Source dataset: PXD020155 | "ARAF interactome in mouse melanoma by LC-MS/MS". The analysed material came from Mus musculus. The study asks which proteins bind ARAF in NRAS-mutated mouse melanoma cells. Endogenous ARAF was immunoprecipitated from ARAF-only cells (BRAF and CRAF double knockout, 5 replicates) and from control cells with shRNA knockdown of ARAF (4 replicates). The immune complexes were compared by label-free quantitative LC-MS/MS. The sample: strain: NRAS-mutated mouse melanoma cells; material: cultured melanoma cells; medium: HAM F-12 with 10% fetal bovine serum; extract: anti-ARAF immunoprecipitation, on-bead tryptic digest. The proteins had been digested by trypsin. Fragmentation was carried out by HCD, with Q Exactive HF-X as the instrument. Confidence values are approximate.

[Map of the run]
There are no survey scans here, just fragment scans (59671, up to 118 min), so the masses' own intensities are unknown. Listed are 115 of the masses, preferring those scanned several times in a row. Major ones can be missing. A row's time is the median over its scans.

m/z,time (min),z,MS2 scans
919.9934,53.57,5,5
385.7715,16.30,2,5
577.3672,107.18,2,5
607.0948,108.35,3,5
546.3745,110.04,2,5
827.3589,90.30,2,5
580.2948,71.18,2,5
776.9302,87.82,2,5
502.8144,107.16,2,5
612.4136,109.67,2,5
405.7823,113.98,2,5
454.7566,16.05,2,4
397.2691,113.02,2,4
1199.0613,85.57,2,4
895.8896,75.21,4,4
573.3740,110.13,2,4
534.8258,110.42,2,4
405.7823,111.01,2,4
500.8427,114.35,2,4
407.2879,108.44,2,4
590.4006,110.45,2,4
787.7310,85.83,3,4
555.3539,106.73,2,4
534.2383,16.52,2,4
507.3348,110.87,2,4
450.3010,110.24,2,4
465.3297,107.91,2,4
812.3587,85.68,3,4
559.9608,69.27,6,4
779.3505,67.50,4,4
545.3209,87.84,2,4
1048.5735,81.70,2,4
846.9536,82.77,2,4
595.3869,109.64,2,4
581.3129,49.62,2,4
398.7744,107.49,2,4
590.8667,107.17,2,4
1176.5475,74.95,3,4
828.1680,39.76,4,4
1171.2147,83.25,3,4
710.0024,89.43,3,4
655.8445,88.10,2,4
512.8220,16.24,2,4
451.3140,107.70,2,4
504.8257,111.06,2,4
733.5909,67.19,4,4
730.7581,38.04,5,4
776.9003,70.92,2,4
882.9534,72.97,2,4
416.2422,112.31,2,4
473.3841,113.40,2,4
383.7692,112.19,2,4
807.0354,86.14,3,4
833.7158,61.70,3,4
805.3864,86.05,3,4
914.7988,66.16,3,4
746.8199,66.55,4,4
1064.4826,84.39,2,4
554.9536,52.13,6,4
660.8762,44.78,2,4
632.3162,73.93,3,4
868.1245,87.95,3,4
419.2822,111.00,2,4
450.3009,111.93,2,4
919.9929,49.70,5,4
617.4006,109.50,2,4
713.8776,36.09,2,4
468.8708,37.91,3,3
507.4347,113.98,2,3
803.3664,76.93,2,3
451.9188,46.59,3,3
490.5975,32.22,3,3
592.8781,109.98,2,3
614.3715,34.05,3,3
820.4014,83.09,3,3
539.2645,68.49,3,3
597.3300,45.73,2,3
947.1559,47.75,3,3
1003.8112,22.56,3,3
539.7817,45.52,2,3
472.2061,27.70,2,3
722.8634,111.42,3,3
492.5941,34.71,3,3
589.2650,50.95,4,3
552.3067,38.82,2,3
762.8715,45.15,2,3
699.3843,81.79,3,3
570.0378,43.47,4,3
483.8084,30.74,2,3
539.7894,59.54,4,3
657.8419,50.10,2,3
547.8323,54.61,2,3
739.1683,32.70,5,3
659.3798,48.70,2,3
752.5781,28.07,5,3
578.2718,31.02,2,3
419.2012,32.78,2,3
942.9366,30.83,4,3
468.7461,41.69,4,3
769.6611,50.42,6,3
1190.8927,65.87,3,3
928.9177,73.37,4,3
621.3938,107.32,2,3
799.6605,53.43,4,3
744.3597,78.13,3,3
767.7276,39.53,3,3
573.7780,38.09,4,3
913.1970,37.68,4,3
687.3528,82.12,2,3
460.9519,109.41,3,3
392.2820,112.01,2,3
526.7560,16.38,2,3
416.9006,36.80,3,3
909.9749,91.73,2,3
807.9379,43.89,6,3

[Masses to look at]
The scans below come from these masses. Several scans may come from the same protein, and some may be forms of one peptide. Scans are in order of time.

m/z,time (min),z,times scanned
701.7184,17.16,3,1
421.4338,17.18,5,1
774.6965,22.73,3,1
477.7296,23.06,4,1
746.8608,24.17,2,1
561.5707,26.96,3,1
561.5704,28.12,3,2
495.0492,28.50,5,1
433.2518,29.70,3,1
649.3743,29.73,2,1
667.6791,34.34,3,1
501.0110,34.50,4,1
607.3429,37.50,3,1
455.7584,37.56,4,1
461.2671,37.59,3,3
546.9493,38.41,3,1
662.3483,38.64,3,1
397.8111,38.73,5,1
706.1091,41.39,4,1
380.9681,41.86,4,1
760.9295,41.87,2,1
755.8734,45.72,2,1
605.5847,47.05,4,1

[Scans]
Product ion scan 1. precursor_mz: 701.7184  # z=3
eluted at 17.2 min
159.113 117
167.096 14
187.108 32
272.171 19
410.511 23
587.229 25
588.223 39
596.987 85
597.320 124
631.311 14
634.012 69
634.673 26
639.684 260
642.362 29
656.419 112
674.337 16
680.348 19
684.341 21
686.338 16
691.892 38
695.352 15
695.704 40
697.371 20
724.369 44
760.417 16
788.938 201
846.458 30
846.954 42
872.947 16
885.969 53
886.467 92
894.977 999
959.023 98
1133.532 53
Explained peaks: 272.171 is y2 +PR; 656.419 is y5 +QKK; 642.362 is y11^2; 691.892 is y12^2 +V; 788.938 is y14^2 +GH; 894.977 is y16^2 +PD; 596.987 is y16^3; 959.023 is y17^2 +K; 639.684 is y17^3; 187.108 is b2 +SV; 724.369 is b14^2; 885.969 is y16-H2O^2; 886.467 is y16-NH3^2; 159.113 is a2; 597.320 is y16^3 13C
Ranking:
1. SVKPDGHVSRTPADQKKPR [confident]

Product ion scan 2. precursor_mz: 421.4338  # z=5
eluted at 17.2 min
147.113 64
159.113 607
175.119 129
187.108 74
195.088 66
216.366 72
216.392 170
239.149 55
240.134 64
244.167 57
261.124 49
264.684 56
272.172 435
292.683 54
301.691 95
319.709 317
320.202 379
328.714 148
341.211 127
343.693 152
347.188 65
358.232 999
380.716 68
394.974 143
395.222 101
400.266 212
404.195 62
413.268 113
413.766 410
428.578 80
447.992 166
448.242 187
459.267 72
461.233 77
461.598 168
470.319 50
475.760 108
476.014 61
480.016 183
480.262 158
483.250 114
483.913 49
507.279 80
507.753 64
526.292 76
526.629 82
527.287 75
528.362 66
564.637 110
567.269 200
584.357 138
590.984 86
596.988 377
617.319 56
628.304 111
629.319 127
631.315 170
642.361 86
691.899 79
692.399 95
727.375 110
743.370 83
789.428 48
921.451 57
Same neutral mass as scan 1, at another charge and at about the same time. The peaks in common include scan 1's b2, y2, y11^2, y12^2 and y16^3.
Explained peaks: 175.119 is y1 +R; 272.172 is y2 +P; 400.266 is y3 +K; 528.362 is y4 +K; 264.684 is y4^2; 328.714 is y5^2 +Q; 642.361 is y11^2; 428.578 is y11^3; 691.899 is y12^2 +V; 461.598 is y12^3; 526.292 is y14^3 +GH; 564.637 is y15^3 +D; 596.988 is y16^3 +P; 187.108 is b2 +SV; 527.287 is b5 +KPD; 483.250 is b14^3; 320.202 is y5-NH3^2; 159.113 is a2; 526.629 is y14^3 13C; 692.399 is y12^2 13C
Ranking:
1. SVKPDGHVSRTPADQKKPR [confident]

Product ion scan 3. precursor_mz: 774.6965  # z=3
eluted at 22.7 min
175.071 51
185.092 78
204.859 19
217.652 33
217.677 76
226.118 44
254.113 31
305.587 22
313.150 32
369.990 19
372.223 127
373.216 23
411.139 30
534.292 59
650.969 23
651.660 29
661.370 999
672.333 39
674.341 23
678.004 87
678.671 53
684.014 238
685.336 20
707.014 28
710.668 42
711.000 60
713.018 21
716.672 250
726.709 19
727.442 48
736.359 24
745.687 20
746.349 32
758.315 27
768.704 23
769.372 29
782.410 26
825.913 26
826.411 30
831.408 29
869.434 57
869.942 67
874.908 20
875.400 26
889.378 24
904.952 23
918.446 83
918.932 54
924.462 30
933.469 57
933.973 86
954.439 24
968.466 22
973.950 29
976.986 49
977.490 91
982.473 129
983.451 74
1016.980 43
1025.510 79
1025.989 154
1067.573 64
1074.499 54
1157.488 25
Explained peaks: 372.223 is y3 +PQK; 727.442 is y6 +KNL; 1067.573 is y9 +PQD; 534.292 is y9^2; 831.408 is y14^2; 874.908 is y15^2 +S; 918.446 is y16^2 +S; 982.473 is y18^2 +GA; 1025.989 is y19^2 +S; 1074.499 is y20^2 +P; 716.672 is y20^3; 745.687 is y21^3 +S; 175.071 is b2 +SS; 782.410 is y14-H3PO4^2; 869.434 is y16-H3PO4^2; 904.952 is y17-H3PO4^2; 933.469 is y18-H3PO4^2; 973.950 is y18-NH3^2; 976.986 is y19-H3PO4^2; 1016.980 is y19-H2O^2; 1025.510 is y20-H3PO4^2; 254.113 is b3-H2O; 983.451 is b11-H2O; 768.704 is p-H2O^3; 313.150 is int PSGA; 869.942 is y16-H3PO4^2 13C; 933.973 is y18-H3PO4^2 13C; 977.490 is y19-H3PO4^2 13C
Ranking:
1. SSPSGASSPRSSS[Phospho]PQDKNLPQK [tentative]
2. SSPSGASSPRS[Phospho]SSPQDKNLPQK [doubtful]
3. SSPSGASSPRSS[Phospho]SPQDKNLPQK [doubtful]
Positional isomers that this scan does not fully resolve.

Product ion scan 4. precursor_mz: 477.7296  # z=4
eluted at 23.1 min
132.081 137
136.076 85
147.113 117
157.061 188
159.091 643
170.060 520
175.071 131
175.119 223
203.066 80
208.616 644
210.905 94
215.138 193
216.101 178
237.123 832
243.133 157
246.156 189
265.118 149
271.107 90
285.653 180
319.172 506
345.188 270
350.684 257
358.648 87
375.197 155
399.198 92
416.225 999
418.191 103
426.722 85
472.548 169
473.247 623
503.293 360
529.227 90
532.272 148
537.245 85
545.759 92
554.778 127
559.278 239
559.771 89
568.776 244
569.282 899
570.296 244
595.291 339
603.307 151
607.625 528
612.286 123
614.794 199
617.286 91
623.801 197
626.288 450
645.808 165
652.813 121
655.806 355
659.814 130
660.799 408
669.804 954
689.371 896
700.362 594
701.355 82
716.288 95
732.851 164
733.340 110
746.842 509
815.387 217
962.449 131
Explained peaks: 175.119 is y1 +R; 319.172 is y3 +GS; 416.225 is y4 +P; 208.616 is y4^2; 473.247 is y5 +G; 570.296 is y6 +P; 285.653 is y6^2; 652.813 is y13^2; 569.282 is y17^3; 607.625 is y18^3 +D; 203.066 is b2 +SD; 626.288 is b12^2; 669.804 is b13^2 +S; 746.842 is b15^2 +PG; 399.198 is y4-NH3; 617.286 is b12-H2O^2; 660.799 is b13-H2O^2; 175.071 is a2; 345.188 is int RTS
Ranking:
1. SDGRTSSGFRAESPGPGSR [confident]
Probable co-eluting peptide: WESSKDPAEQAGK (3+), giving 147.113 is y1; 532.272 is y5; 603.307 is y6; 700.362 is y7; 815.387 is y8

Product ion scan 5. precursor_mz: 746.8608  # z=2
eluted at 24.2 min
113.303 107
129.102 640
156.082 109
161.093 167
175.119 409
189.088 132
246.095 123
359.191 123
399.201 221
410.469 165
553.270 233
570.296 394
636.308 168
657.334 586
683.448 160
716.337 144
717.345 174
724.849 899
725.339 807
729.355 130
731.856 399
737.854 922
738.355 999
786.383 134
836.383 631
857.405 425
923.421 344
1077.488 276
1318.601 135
Explained peaks: 175.119 is y1 +R; 570.296 is y6; 657.334 is y7 +S; 786.383 is y8 +E; 857.405 is y9 +A; 189.088 is b2 +TS; 636.308 is b6; 836.383 is b8 +AE; 923.421 is b9 +S; 1077.488 is b11 +PG; 1318.601 is b14 +PGS; 399.201 is y4-NH3; 553.270 is y6-NH3; 161.093 is a2; 737.854 is p-H2O^2; 738.355 is p-NH3^2
Ranking:
1. TSSGFRAESPGPGSR [confident]

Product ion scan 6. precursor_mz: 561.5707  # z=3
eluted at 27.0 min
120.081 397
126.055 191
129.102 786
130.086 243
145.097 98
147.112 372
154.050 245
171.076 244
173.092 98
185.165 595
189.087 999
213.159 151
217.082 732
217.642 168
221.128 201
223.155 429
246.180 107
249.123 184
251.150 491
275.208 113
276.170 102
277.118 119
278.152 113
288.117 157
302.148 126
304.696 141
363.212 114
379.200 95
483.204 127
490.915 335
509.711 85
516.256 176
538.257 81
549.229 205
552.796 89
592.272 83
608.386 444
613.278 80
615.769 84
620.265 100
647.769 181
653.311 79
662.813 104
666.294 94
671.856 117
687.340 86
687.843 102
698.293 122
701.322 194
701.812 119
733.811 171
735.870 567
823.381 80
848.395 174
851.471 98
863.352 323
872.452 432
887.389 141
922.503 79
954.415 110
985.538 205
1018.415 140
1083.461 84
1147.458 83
Explained peaks: 147.112 is y1 +K; 278.152 is y2 +M; 379.200 is y3 +T; 516.256 is y4 +H; 653.311 is y5 +H; 887.389 is y7 +SM[Oxidation]; 1018.415 is y8 +M; 509.711 is y8^2; 1147.458 is y9 +E; 647.769 is y10^2 +F; 698.293 is y11^2 +T; 733.811 is y12^2 +A; 217.082 is b2 +SE; 288.117 is b3 +A; 129.102 is y1-H2O; 130.086 is y1-NH3; 823.381 is y7-CH4SO; 1083.461 is y9-CH4SO; 615.769 is y10-CH4SO^2; 666.294 is y11-CH4SO^2; 701.812 is y12-CH4SO^2; 189.087 is a2; 120.081 is immonium F
Ranking:
1. SEATFEMSM[Oxidation]HHTMK [fairly confident]
Probable co-eluting peptide: HLTDAYFKK (2+), giving 251.150 is b2; 275.208 is y2; 538.257 is b5; 701.322 is b6; 848.395 is b7; 872.452 is y7

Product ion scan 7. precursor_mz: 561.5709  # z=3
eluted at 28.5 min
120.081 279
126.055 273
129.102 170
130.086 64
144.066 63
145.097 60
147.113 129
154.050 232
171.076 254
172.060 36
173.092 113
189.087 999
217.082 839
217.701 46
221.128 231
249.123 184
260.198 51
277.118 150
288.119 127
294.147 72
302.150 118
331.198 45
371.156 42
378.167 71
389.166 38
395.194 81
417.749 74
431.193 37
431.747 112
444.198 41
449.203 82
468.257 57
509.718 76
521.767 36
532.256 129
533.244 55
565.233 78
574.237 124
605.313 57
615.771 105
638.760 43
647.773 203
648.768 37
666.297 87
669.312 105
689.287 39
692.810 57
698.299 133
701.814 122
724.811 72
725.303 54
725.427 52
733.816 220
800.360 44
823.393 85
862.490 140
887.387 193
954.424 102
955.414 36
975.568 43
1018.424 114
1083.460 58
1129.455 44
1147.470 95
The same precursor as scan 6, but 2 min later. A modification may sit on another residue here, which would move the fragments between the two sites. Recurring here: scan 6's y1, y7, y8, y8^2, y9, y10^2, y11^2 and y12^2.
Explained peaks: 147.113 is y1 +K; 294.147 is y2 +M[Oxidation]; 395.194 is y3 +T; 532.256 is y4 +H; 669.312 is y5 +H; 800.360 is y6 +M; 887.387 is y7 +S; 444.198 is y7^2; 1018.424 is y8 +M; 509.718 is y8^2; 1147.470 is y9 +E; 574.237 is y9^2; 647.773 is y10^2 +F; 698.299 is y11^2 +T; 733.816 is y12^2 +A; 217.082 is b2 +SE; 288.119 is b3 +A; 389.166 is b4 +T; 129.102 is y1-H2O; 130.086 is y1-NH3; 331.198 is y3-CH4SO; 378.167 is y3-NH3; 468.257 is y4-CH4SO; 605.313 is y5-CH4SO; 823.393 is y7-CH4SO; 954.424 is y8-CH4SO; 1129.455 is y9-H2O; 565.233 is y9-H2O^2; 615.771 is y10-CH4SO^2; 666.297 is y11-CH4SO^2; 689.287 is y11-H2O^2; 701.814 is y12-CH4SO^2; 724.811 is y12-H2O^2; 725.303 is y12-NH3^2; 371.156 is b4-H2O; 189.087 is a2; 145.097 is int AT-CO; 173.092 is int AT; 221.128 is int TF-CO; 249.123 is int TF; 277.118 is int FE; 449.203 is int EATF; 120.081 is immonium F
Ranking:
1. SEATFEMSMHHTM[Oxidation]K [confident]

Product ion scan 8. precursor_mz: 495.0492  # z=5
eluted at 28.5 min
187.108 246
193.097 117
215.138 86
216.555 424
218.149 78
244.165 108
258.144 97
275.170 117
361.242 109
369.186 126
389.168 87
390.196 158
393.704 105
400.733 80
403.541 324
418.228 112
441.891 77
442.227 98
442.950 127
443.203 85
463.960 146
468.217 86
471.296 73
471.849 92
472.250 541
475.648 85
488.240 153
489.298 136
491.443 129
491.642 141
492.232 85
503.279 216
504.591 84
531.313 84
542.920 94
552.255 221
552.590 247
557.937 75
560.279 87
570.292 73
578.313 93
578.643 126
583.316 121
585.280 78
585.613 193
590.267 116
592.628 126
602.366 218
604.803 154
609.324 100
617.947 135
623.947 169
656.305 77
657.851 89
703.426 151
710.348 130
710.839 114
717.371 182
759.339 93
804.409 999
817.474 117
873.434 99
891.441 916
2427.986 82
Explained peaks: 361.242 is y3 +TLK; 489.298 is y4 +Q; 703.426 is y6 +TL; 817.474 is y7 +N; 583.316 is y10^2 +PNH; 592.628 is y15^3; 472.250 is b4; 570.292 is b10^2; 759.339 is b13^2 +S[Phospho]PN; 552.255 is b14^3 +H; 590.267 is b15^3 +N; 623.947 is b16^3 +T; 471.296 is y4-H2O; 400.733 is y7-NH3^2; 604.803 is b11-H3PO4^2; 710.348 is b13-H3PO4^2; 491.443 is p-H2O^5; 491.642 is p-NH3^5; 552.590 is b14^3 13C
Ranking:
1. LRSDSHSRSLS[Phospho]PNHNTLQTLK [fairly confident]

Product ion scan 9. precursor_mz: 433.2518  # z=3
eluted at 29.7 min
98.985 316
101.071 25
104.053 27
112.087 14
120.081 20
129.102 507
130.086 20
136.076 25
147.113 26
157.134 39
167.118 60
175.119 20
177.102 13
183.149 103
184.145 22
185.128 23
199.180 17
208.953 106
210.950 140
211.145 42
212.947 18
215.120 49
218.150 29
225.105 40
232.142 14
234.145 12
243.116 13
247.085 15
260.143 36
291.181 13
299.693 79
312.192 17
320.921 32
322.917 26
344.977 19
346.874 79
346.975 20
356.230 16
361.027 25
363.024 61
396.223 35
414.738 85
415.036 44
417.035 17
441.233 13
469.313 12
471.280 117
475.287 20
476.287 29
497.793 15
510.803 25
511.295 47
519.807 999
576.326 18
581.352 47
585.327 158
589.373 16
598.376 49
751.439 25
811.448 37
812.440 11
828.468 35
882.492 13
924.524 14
Explained peaks: 175.119 is y1 +R; 232.142 is y2 +G; 598.376 is y5 +PLR; 299.693 is y5^2; 828.468 is y7 +TE; 414.738 is y7^2; 471.280 is y8^2 +L; 519.807 is y9^2 +P; 346.874 is y9^3; 585.327 is y10^2 +M; 260.143 is b2 +KM; 581.352 is y5-NH3; 291.181 is y5-NH3^2; 811.448 is y7-NH3; 924.524 is y8-NH3; 510.803 is y9-H2O^2; 511.295 is y9-NH3^2; 576.326 is y10-H2O^2; 243.116 is b2-NH3; 183.149 is int PL-CO; 211.145 is int PL; 312.192 is int PLT; 441.233 is int PLTE; 104.053 is immonium M; 112.087 is immonium R-NH3
Ranking:
1. KMPLTEPLRGR [confident]

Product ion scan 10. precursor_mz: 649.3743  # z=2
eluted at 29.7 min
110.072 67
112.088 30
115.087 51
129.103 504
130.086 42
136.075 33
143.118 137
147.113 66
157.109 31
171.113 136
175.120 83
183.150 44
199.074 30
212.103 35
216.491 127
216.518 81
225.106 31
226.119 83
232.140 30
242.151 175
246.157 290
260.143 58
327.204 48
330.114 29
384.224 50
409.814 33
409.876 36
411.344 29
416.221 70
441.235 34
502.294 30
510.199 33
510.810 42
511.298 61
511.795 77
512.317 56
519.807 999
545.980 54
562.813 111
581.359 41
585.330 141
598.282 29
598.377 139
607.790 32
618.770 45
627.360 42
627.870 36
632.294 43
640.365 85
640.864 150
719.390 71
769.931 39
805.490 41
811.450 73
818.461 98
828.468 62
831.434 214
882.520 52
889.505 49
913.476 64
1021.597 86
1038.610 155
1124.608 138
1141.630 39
Same neutral mass as scan 9, in a different charge state and at about the same time. The peaks in common include that scan's b2, y1, y2, y5, y7, y9^2 and y10^2.
Explained peaks: 175.120 is y1 +R; 232.140 is y2 +G; 598.377 is y5 +PLR; 828.468 is y7 +TE; 1038.610 is y9 +PL; 519.807 is y9^2; 585.330 is y10^2 +M; 260.143 is b2 +KM; 157.109 is y1-H2O; 581.359 is y5-NH3; 811.450 is y7-NH3; 1021.597 is y9-NH3; 510.810 is y9-H2O^2; 511.298 is y9-NH3^2; 640.365 is p-H2O^2; 640.864 is p-NH3^2; 441.235 is int PLTE; 112.088 is immonium R-NH3; 511.795 is y9-NH3^2 13C
Ranking:
1. KMPLTEPLRGR [confident]

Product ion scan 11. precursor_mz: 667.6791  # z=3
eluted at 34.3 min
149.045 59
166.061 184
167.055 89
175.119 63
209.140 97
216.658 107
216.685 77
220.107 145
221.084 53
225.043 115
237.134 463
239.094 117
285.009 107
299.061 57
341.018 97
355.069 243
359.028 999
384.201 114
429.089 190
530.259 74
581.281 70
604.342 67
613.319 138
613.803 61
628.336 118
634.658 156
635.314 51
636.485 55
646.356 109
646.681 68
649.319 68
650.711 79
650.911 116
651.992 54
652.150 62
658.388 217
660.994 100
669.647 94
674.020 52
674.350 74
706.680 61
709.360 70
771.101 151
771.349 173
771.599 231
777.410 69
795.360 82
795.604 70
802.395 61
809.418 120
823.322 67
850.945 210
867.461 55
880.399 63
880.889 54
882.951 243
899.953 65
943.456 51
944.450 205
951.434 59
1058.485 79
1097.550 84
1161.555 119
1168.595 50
Explained peaks: 175.119 is y1 +R; 823.322 is y6; 1161.555 is y9 +PLK; 581.281 is y9^2; 709.360 is y12^2 +GKA; 809.418 is y14^2 +SI; 882.951 is y15^2 +F; 634.658 is y16^3 +H; 237.134 is b2 +VH; 384.201 is b3 +F; 1097.550 is y9-CH4SO; 1168.595 is y10-CH4SO; 209.140 is a2
Ranking:
1. VHFSIGKAPLKDEQEM[Oxidation]R [fairly confident]

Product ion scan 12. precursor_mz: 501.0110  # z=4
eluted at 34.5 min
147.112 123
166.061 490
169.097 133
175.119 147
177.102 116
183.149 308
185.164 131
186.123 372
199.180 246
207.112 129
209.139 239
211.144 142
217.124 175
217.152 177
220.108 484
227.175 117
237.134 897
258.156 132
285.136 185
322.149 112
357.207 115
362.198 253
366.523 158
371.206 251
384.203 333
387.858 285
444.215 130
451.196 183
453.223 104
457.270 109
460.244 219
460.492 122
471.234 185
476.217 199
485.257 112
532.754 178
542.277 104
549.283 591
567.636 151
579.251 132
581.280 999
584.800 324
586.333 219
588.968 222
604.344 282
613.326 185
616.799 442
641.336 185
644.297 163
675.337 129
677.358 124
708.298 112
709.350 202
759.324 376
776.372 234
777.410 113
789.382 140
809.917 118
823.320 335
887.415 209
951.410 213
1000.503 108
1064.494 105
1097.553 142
Same neutral mass as scan 11, at another charge and at about the same time. Recurring here: that scan's b2, b3, y1, y6, y9^2 and y12^2.
Explained peaks: 175.119 is y1 +R; 322.149 is y2 +M[Oxidation]; 451.196 is y3 +E; 579.251 is y4 +Q; 708.298 is y5 +E; 823.320 is y6 +D; 951.410 is y7 +K; 476.217 is y7^2; 1064.494 is y8 +L; 532.754 is y8^2; 581.280 is y9^2 +P; 387.858 is y9^3; 616.799 is y10^2 +A; 709.350 is y12^2 +GK; 588.968 is y15^3 +FSI; 237.134 is b2 +VH; 384.203 is b3 +F; 471.234 is b4 +S; 641.336 is b6 +IG; 258.156 is y2-CH4SO; 644.297 is y5-CH4SO; 759.324 is y6-CH4SO; 887.415 is y7-CH4SO; 444.215 is y7-CH4SO^2; 1000.503 is y8-CH4SO; 1097.553 is y9-CH4SO; 549.283 is y9-CH4SO^2; 584.800 is y10-CH4SO^2; 677.358 is y12-CH4SO^2; 453.223 is b4-H2O; 209.139 is a2; 169.097 is int AP; 183.149 is int PL-CO; 186.123 is int GK; 211.144 is int PL; 285.136 is int HF
Ranking:
1. VHFSIGKAPLKDEQEM[Oxidation]R [confident]

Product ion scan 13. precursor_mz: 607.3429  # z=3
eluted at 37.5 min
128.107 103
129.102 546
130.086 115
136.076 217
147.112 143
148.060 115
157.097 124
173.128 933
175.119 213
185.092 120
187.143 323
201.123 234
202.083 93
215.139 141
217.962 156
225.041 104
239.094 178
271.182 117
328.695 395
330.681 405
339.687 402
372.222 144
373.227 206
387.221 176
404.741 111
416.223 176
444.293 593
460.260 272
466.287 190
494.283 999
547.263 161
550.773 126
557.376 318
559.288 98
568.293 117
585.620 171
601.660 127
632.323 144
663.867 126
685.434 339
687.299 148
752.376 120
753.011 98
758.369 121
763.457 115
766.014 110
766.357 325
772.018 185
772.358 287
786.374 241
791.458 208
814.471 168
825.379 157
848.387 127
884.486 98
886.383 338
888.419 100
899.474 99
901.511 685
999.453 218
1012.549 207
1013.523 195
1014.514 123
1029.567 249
Explained peaks: 175.119 is y1 +R; 444.293 is y4 +GIV; 557.376 is y5 +I; 685.434 is y6 +Q; 814.471 is y7 +E; 901.511 is y8 +S; 1029.567 is y9 +Q; 663.867 is y12^2 +PSL; 494.283 is b4; 339.687 is b6^2 +PS; 791.458 is b7 +L; 460.260 is b8^2 +Q; 568.293 is b10^2 +SE; 632.323 is b11^2 +Q; 884.486 is y8-NH3; 1012.549 is y9-NH3; 330.681 is b6-H2O^2; 387.221 is b7-H2O^2; 559.288 is b10-H2O^2; 466.287 is a4; 763.457 is a7; 601.660 is p-NH3^3; 157.097 is int PS-CO; 173.128 is int SL-CO; 185.092 is int PS; 201.123 is int SL
Ranking:
1. IRSHPSLQSEQIGIVR [confident]

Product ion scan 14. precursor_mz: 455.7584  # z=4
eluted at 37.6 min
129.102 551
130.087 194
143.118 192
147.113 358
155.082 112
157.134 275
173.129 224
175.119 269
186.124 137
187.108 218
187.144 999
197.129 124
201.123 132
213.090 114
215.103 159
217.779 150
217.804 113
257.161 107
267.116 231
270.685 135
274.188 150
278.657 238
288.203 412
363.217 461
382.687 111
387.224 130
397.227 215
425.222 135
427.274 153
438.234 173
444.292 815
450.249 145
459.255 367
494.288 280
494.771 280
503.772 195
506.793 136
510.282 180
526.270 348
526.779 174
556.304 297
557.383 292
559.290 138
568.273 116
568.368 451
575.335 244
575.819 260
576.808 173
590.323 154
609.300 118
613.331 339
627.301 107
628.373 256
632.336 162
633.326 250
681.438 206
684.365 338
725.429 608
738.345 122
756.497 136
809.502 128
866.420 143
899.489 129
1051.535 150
Same neutral mass as scan 13, at another charge and at about the same time. The peaks in common include that scan's b4, b11^2, y1, y4 and y5.
Explained peaks: 175.119 is y1 +R; 274.188 is y2 +V; 444.292 is y4 +GI; 557.383 is y5 +I; 494.288 is b4; 503.772 is b9^2; 632.336 is b11^2 +EQ; 257.161 is y2-NH3; 427.274 is y4-NH3; 387.224 is b7-H2O^2; 494.771 is b9-H2O^2; 559.290 is b10-H2O^2
Ranking:
1. IRSHPSLQSEQIGIVR [fairly confident]

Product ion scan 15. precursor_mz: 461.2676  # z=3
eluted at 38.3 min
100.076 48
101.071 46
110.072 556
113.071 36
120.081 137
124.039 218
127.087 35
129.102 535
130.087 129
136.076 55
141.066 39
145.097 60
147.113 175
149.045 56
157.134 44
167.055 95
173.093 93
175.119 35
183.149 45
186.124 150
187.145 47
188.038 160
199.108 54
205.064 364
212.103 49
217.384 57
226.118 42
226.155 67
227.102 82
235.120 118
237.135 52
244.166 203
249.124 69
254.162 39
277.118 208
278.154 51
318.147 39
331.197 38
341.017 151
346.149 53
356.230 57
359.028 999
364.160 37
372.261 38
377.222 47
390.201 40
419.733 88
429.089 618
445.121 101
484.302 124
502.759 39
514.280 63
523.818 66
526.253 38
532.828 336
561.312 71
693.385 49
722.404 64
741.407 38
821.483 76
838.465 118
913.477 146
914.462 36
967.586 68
Explained peaks: 147.113 is y1 +K; 244.166 is y2 +P; 372.261 is y3 +K; 967.586 is y9; 484.302 is y9^2; 532.828 is y10^2 +P; 205.064 is b2 +GM[Oxidation]; 318.147 is b3 +I; 129.102 is y1-H2O; 130.087 is y1-NH3; 226.155 is y2-H2O; 523.818 is y10-H2O^2; 141.066 is b2-CH4SO; 101.071 is immonium Q
Ranking:
1. GM[Oxidation]IPPGTQLVKPK [confident]
Probable co-eluting peptide: HPELADKNVPNLHVMK (4+), giving 235.120 is b2; 278.154 is y2; 364.160 is b3; 377.222 is y3; 514.280 is y4; 741.407 is y6; 838.465 is y7

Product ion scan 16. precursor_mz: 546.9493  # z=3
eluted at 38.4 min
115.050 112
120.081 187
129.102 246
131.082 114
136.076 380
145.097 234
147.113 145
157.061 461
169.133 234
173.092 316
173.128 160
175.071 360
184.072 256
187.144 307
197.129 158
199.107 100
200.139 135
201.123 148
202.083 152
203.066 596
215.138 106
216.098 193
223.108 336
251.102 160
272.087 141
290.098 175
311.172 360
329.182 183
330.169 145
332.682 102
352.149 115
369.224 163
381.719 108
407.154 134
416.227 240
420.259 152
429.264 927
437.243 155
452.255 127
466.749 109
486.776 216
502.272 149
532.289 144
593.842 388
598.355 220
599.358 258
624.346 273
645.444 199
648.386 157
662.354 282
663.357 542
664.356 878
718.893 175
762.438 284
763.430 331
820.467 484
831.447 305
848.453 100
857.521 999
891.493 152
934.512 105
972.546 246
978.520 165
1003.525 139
Explained peaks: 147.113 is y1 +K; 645.444 is y5; 857.521 is y7 +PD; 429.264 is y7^2; 972.546 is y8 +D; 486.776 is y8^2; 593.842 is y10^2 +TL; 718.893 is y12^2 +SY; 203.066 is b2 +SD; 290.098 is b3 +S; 129.102 is y1-H2O; 420.259 is y7-H2O^2; 272.087 is b3-H2O; 175.071 is a2; 352.149 is int SYT; 136.076 is immonium Y
Ranking:
1. SDSYTLDPDTLRKK [confident]

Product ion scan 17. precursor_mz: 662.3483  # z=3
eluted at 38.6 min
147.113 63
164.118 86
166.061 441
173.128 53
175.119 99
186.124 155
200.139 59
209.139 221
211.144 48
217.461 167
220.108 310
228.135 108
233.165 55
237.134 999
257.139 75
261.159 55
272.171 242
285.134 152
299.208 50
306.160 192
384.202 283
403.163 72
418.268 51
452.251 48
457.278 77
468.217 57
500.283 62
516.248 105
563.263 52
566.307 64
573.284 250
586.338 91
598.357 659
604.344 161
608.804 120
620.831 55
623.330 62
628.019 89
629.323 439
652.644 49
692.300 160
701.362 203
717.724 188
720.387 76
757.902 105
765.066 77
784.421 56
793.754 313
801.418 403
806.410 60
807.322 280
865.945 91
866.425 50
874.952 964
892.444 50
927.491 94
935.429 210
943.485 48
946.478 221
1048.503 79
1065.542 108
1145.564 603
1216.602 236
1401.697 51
Relative to scan 12, the neutral mass is about 15.99 Da lighter. The peaks in common include that scan's b2, b3 and y1. Shifted by that mass: scan 12's y2 to 306.160, y4 to 563.263, y5 to 692.300, y6 to 807.322, y7 to 935.429.
Explained peaks: 175.119 is y1 +R; 306.160 is y2 +M; 563.263 is y4 +QE; 692.300 is y5 +E; 807.322 is y6 +D; 935.429 is y7 +K; 468.217 is y7^2; 1048.503 is y8 +L; 1145.564 is y9 +P; 573.284 is y9^2; 1216.602 is y10 +A; 608.804 is y10^2; 1401.697 is y12 +GK; 701.362 is y12^2; 757.902 is y13^2 +I; 801.418 is y14^2 +S; 874.952 is y15^2 +F; 943.485 is y16^2 +H; 629.323 is y16^3; 237.134 is b2 +VH; 384.202 is b3 +F; 516.248 is y8-NH3^2; 865.945 is y15-H2O^2; 566.307 is b5-H2O; 623.330 is b6-H2O; 209.139 is a2; 186.124 is int GK; 200.139 is int KA; 211.144 is int PL; 257.139 is int HF-CO; 285.134 is int HF; 299.208 is int IGK
Ranking:
1. VHFSIGKAPLKDEQEMR [confident]

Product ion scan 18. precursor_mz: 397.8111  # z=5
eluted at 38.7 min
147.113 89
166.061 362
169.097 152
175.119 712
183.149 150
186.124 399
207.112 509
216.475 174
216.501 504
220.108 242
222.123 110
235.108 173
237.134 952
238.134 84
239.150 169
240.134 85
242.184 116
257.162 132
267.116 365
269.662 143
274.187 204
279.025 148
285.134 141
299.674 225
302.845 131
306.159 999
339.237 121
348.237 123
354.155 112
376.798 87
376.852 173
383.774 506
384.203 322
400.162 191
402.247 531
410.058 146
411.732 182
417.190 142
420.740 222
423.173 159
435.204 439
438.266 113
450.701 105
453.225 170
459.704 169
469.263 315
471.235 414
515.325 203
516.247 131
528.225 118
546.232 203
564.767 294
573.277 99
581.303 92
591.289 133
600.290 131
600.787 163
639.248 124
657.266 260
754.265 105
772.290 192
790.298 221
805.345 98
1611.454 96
Same neutral mass as scan 17, at another charge and at about the same time. The peaks in common include scan 17's b2, b3, y1 and y2.
Explained peaks: 175.119 is y1 +R; 306.159 is y2 +M; 435.204 is y3 +E; 237.134 is b2 +VH; 384.203 is b3 +F; 471.235 is b4 +S; 420.740 is b8^2; 469.263 is b9^2 +P; 417.190 is y3-H2O; 546.232 is y4-NH3; 790.298 is y6-NH3; 459.704 is y7-NH3^2; 516.247 is y8-NH3^2; 564.767 is y9-NH3^2; 600.290 is y10-NH3^2; 453.225 is b4-H2O; 411.732 is b8-H2O^2; 169.097 is int AP; 186.124 is int GK; 207.112 is int FS-CO; 235.108 is int FS; 242.184 is int LK; 257.162 is int GKA; 285.134 is int HF; 339.237 is int PLK; 600.787 is y10-NH3^2 13C
Ranking:
1. VHFSIGKAPLKDEQEMR [confident]

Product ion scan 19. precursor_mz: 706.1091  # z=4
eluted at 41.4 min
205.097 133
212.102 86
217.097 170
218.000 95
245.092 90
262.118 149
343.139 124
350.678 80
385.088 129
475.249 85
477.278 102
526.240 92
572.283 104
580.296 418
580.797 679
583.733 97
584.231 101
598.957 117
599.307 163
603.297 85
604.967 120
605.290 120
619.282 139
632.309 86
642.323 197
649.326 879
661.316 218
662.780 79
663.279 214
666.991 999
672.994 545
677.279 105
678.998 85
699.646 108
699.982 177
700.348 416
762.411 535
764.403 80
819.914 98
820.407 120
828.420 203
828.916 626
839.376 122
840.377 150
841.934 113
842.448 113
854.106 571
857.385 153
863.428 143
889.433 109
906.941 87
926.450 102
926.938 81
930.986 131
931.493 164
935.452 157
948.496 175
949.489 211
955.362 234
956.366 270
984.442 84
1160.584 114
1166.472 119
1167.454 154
Explained peaks: 603.297 is y5; 700.348 is y6 +P; 350.678 is y6^2; 841.934 is y15^2; 854.106 is y23^3; 262.118 is b2 +FN; 245.092 is b2-NH3; 526.240 is b9-NH3^2
Ranking:
1. FNPDLSKEHAPIRSSLNSQPPTEEK [tentative]

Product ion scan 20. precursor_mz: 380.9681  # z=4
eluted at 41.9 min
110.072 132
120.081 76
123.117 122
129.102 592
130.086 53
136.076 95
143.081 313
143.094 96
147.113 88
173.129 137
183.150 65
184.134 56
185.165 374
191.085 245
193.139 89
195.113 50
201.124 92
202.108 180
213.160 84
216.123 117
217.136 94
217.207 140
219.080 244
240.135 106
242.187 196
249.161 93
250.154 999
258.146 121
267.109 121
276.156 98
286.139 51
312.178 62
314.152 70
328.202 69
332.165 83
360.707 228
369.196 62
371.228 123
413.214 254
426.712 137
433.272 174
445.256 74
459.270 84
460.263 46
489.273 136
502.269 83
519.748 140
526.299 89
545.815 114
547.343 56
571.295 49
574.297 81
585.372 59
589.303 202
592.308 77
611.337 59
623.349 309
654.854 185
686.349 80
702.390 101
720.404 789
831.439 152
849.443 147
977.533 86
Explained peaks: 147.113 is y1 +K; 276.156 is y2 +E; 413.214 is y3 +H; 526.299 is y4 +L; 623.349 is y5 +P; 312.178 is y5^2; 720.404 is y6 +P; 360.707 is y6^2; 849.443 is y7 +E; 977.533 is y8 +K; 489.273 is y8^2; 545.815 is y9^2 +L; 611.337 is y10^2 +M; 654.854 is y11^2 +S; 213.160 is b2 +VL; 129.102 is y1-H2O; 130.086 is y1-NH3; 258.146 is y2-H2O; 702.390 is y6-H2O; 831.439 is y7-H2O; 185.165 is a2; 314.152 is int LSM-H2O; 332.165 is int LSM; 371.228 is int LKE; 445.256 is int PPLH; 502.269 is int MLKE; 574.297 is int PPLHE; 110.072 is immonium H
Ranking:
1. VLSMLKEPPLHEK [confident]

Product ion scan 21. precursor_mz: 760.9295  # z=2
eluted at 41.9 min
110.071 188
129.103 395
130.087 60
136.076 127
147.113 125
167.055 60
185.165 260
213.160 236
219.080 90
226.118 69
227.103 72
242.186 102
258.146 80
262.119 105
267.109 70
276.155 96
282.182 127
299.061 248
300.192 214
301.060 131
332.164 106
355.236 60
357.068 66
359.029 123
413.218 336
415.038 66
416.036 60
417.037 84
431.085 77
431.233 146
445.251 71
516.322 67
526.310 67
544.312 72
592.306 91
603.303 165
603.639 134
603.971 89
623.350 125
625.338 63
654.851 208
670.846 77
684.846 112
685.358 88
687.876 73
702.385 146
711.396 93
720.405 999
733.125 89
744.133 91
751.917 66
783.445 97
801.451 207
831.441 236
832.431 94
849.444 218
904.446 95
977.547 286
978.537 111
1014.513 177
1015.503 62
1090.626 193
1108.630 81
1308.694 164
The same neutral mass as scan 20, at another charge and at about the same time. Recurring here: scan 20's y1, y2, y3, y5, y6, y7, y8 and y11^2.
Explained peaks: 147.113 is y1 +K; 276.155 is y2 +E; 413.218 is y3 +H; 623.350 is y5 +PL; 720.405 is y6 +P; 849.444 is y7 +E; 977.547 is y8 +K; 1090.626 is y9 +L; 1308.694 is y11 +SM; 654.851 is y11^2; 711.396 is y12^2 +L; 213.160 is b2 +VL; 300.192 is b3 +S; 431.233 is b4 +M; 544.312 is b5 +L; 801.451 is b7 +KE; 1108.630 is b10 +PPL; 687.876 is b12^2 +HE; 129.103 is y1-H2O; 130.087 is y1-NH3; 258.146 is y2-H2O; 702.385 is y6-H2O; 831.441 is y7-H2O; 832.431 is y7-NH3; 282.182 is b3-H2O; 526.310 is b5-H2O; 783.445 is b7-H2O; 978.537 is b9-NH3; 185.165 is a2; 516.322 is a5; 751.917 is p-H2O^2; 219.080 is int SM; 227.103 is int EP; 242.186 is int LK; 267.109 is int HE; 332.164 is int LSM; 445.251 is int LSML; 110.071 is immonium H
Ranking:
1. VLSMLKEPPLHEK [confident]

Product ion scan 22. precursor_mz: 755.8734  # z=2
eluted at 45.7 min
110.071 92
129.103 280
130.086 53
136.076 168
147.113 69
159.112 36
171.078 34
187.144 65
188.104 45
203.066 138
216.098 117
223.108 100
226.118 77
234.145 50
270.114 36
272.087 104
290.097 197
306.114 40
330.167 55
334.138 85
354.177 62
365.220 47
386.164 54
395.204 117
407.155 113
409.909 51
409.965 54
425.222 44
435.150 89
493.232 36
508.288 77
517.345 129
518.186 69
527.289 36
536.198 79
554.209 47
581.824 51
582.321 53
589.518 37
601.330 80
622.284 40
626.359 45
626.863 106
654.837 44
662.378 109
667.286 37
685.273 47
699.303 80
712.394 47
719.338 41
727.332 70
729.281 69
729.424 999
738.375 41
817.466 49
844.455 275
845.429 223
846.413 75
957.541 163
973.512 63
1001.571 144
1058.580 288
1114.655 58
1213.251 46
Against scan 16, this peptide measures about 128.09 Da lighter. Recurring here: scan 16's b2, b3 and y1. Shifted by that mass, divided by the ion's charge: scan 16's y5 to 517.345 (y4 here), y7 to 729.424 (y6 here), y7^2 to 365.220 (y6^2 here), y8 to 844.455 (y7 here), y12^2 to 654.837 (y11^2 here).
Explained peaks: 147.113 is y1 +K; 517.345 is y4 +TLR; 729.424 is y6 +PD; 365.220 is y6^2; 844.455 is y7 +D; 957.541 is y8 +L; 1058.580 is y9 +T; 654.837 is y11^2 +SY; 203.066 is b2 +SD; 290.097 is b3 +S; 554.209 is b5 +YT; 667.286 is b6 +L; 129.103 is y1-H2O; 130.086 is y1-NH3; 712.394 is y6-NH3; 272.087 is b3-H2O; 435.150 is b4-H2O; 536.198 is b5-H2O; 330.167 is int TLD; 493.232 is int YTLD; 136.076 is immonium Y
Ranking:
1. SDSYTLDPDTLRK [confident]

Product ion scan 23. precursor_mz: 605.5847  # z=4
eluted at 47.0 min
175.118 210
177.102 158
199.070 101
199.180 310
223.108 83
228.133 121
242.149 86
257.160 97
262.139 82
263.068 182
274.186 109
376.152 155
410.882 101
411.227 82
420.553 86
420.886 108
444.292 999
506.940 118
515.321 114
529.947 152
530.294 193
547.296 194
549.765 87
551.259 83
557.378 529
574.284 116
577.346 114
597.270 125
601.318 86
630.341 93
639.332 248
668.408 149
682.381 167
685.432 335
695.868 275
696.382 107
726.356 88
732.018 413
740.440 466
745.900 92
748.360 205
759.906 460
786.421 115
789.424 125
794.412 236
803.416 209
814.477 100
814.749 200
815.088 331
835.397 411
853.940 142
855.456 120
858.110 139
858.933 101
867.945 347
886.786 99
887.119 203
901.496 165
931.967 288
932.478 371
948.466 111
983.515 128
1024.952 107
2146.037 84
Relative to scan 13, this peptide measures about 599.30 Da heavier. Recurring here: that scan's y1, y4, y5, y6, y7 and y8. Shifted by that mass, divided by the ion's charge: that scan's b6^2 to 639.332 (b12^2 here), b8^2 to 759.906 (b14^2 here), b10^2 to 867.945 (b16^2 here), b11^2 to 931.967 (b17^2 here).
Explained peaks: 175.118 is y1 +R; 274.186 is y2 +V; 444.292 is y4 +GI; 557.378 is y5 +I; 685.432 is y6 +Q; 814.477 is y7 +E; 901.496 is y8 +S; 547.296 is b10^2; 639.332 is b12^2 +PS; 695.868 is b13^2 +L; 759.906 is b14^2 +Q; 506.940 is b14^3; 803.416 is b15^2 +S; 867.945 is b16^2 +E; 931.967 is b17^2 +Q; 257.160 is y2-NH3; 668.408 is y6-NH3; 630.341 is b12-H2O^2; 794.412 is b15-H2O^2; 858.933 is b16-H2O^2; 601.318 is p-NH3^4; 242.149 is int LQ
Ranking:
1. DSAGLRIRSHPSLQSEQIGIVR [fairly confident]

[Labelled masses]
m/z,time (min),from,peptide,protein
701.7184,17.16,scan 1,SVKPDGHVSRTPADQKKPR,Mycbp2
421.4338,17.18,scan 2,SVKPDGHVSRTPADQKKPR,Mycbp2
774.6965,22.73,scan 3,SSPSGASSPRSSS[Phospho]PQDKNLPQK (site uncertain),Mycbp2
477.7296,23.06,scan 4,SDGRTSSGFRAESPGPGSR,Mycbp2
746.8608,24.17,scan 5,TSSGFRAESPGPGSR,Mycbp2
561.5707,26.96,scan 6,SEATFEMSM[Oxidation]HHTMK,Mycbp2
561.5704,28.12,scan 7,SEATFEMSMHHTM[Oxidation]K,Mycbp2
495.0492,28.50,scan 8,LRSDSHSRSLS[Phospho]PNHNTLQTLK,Mycbp2
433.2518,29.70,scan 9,KMPLTEPLRGR,Mycbp2
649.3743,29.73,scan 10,KMPLTEPLRGR,Mycbp2
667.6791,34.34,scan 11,VHFSIGKAPLKDEQEM[Oxidation]R,Mycbp2
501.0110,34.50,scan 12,VHFSIGKAPLKDEQEM[Oxidation]R,Mycbp2
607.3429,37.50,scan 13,IRSHPSLQSEQIGIVR,Mycbp2
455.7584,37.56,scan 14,IRSHPSLQSEQIGIVR,Mycbp2
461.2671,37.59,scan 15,GM[Oxidation]IPPGTQLVKPK,Mycbp2
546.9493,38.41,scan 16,SDSYTLDPDTLRKK,Mycbp2
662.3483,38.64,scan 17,VHFSIGKAPLKDEQEMR,Mycbp2
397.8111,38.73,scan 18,VHFSIGKAPLKDEQEMR,Mycbp2
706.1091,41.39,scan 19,FNPDLSKEHAPIRSSLNSQPPTEEK (uncertain),"Mycbp2, if the peptide is right"
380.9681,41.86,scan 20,VLSMLKEPPLHEK,Mycbp2
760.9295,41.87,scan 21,VLSMLKEPPLHEK,Mycbp2
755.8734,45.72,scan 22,SDSYTLDPDTLRK,Mycbp2
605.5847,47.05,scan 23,DSAGLRIRSHPSLQSEQIGIVR,Mycbp2

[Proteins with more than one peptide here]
- Scans 1, 2, 3, 4, 5, 6, 7, 8, 9, 10, 11, 12, 13, 14, 15, 16, 17, 18, 20, 21, 22 and 23: 14 peptides of E3 ubiquitin-protein ligase MYCBP2 (Mycbp2, Q7TPH6). These scans cover residues 2443-2455, 2470-2491, 2813-2831, 2851-2890, 2904-2925, 2943-2967, 3039-3055, 3192-3204 and 3210-3223 of its 4749 residues. Scan 19 may belong here too.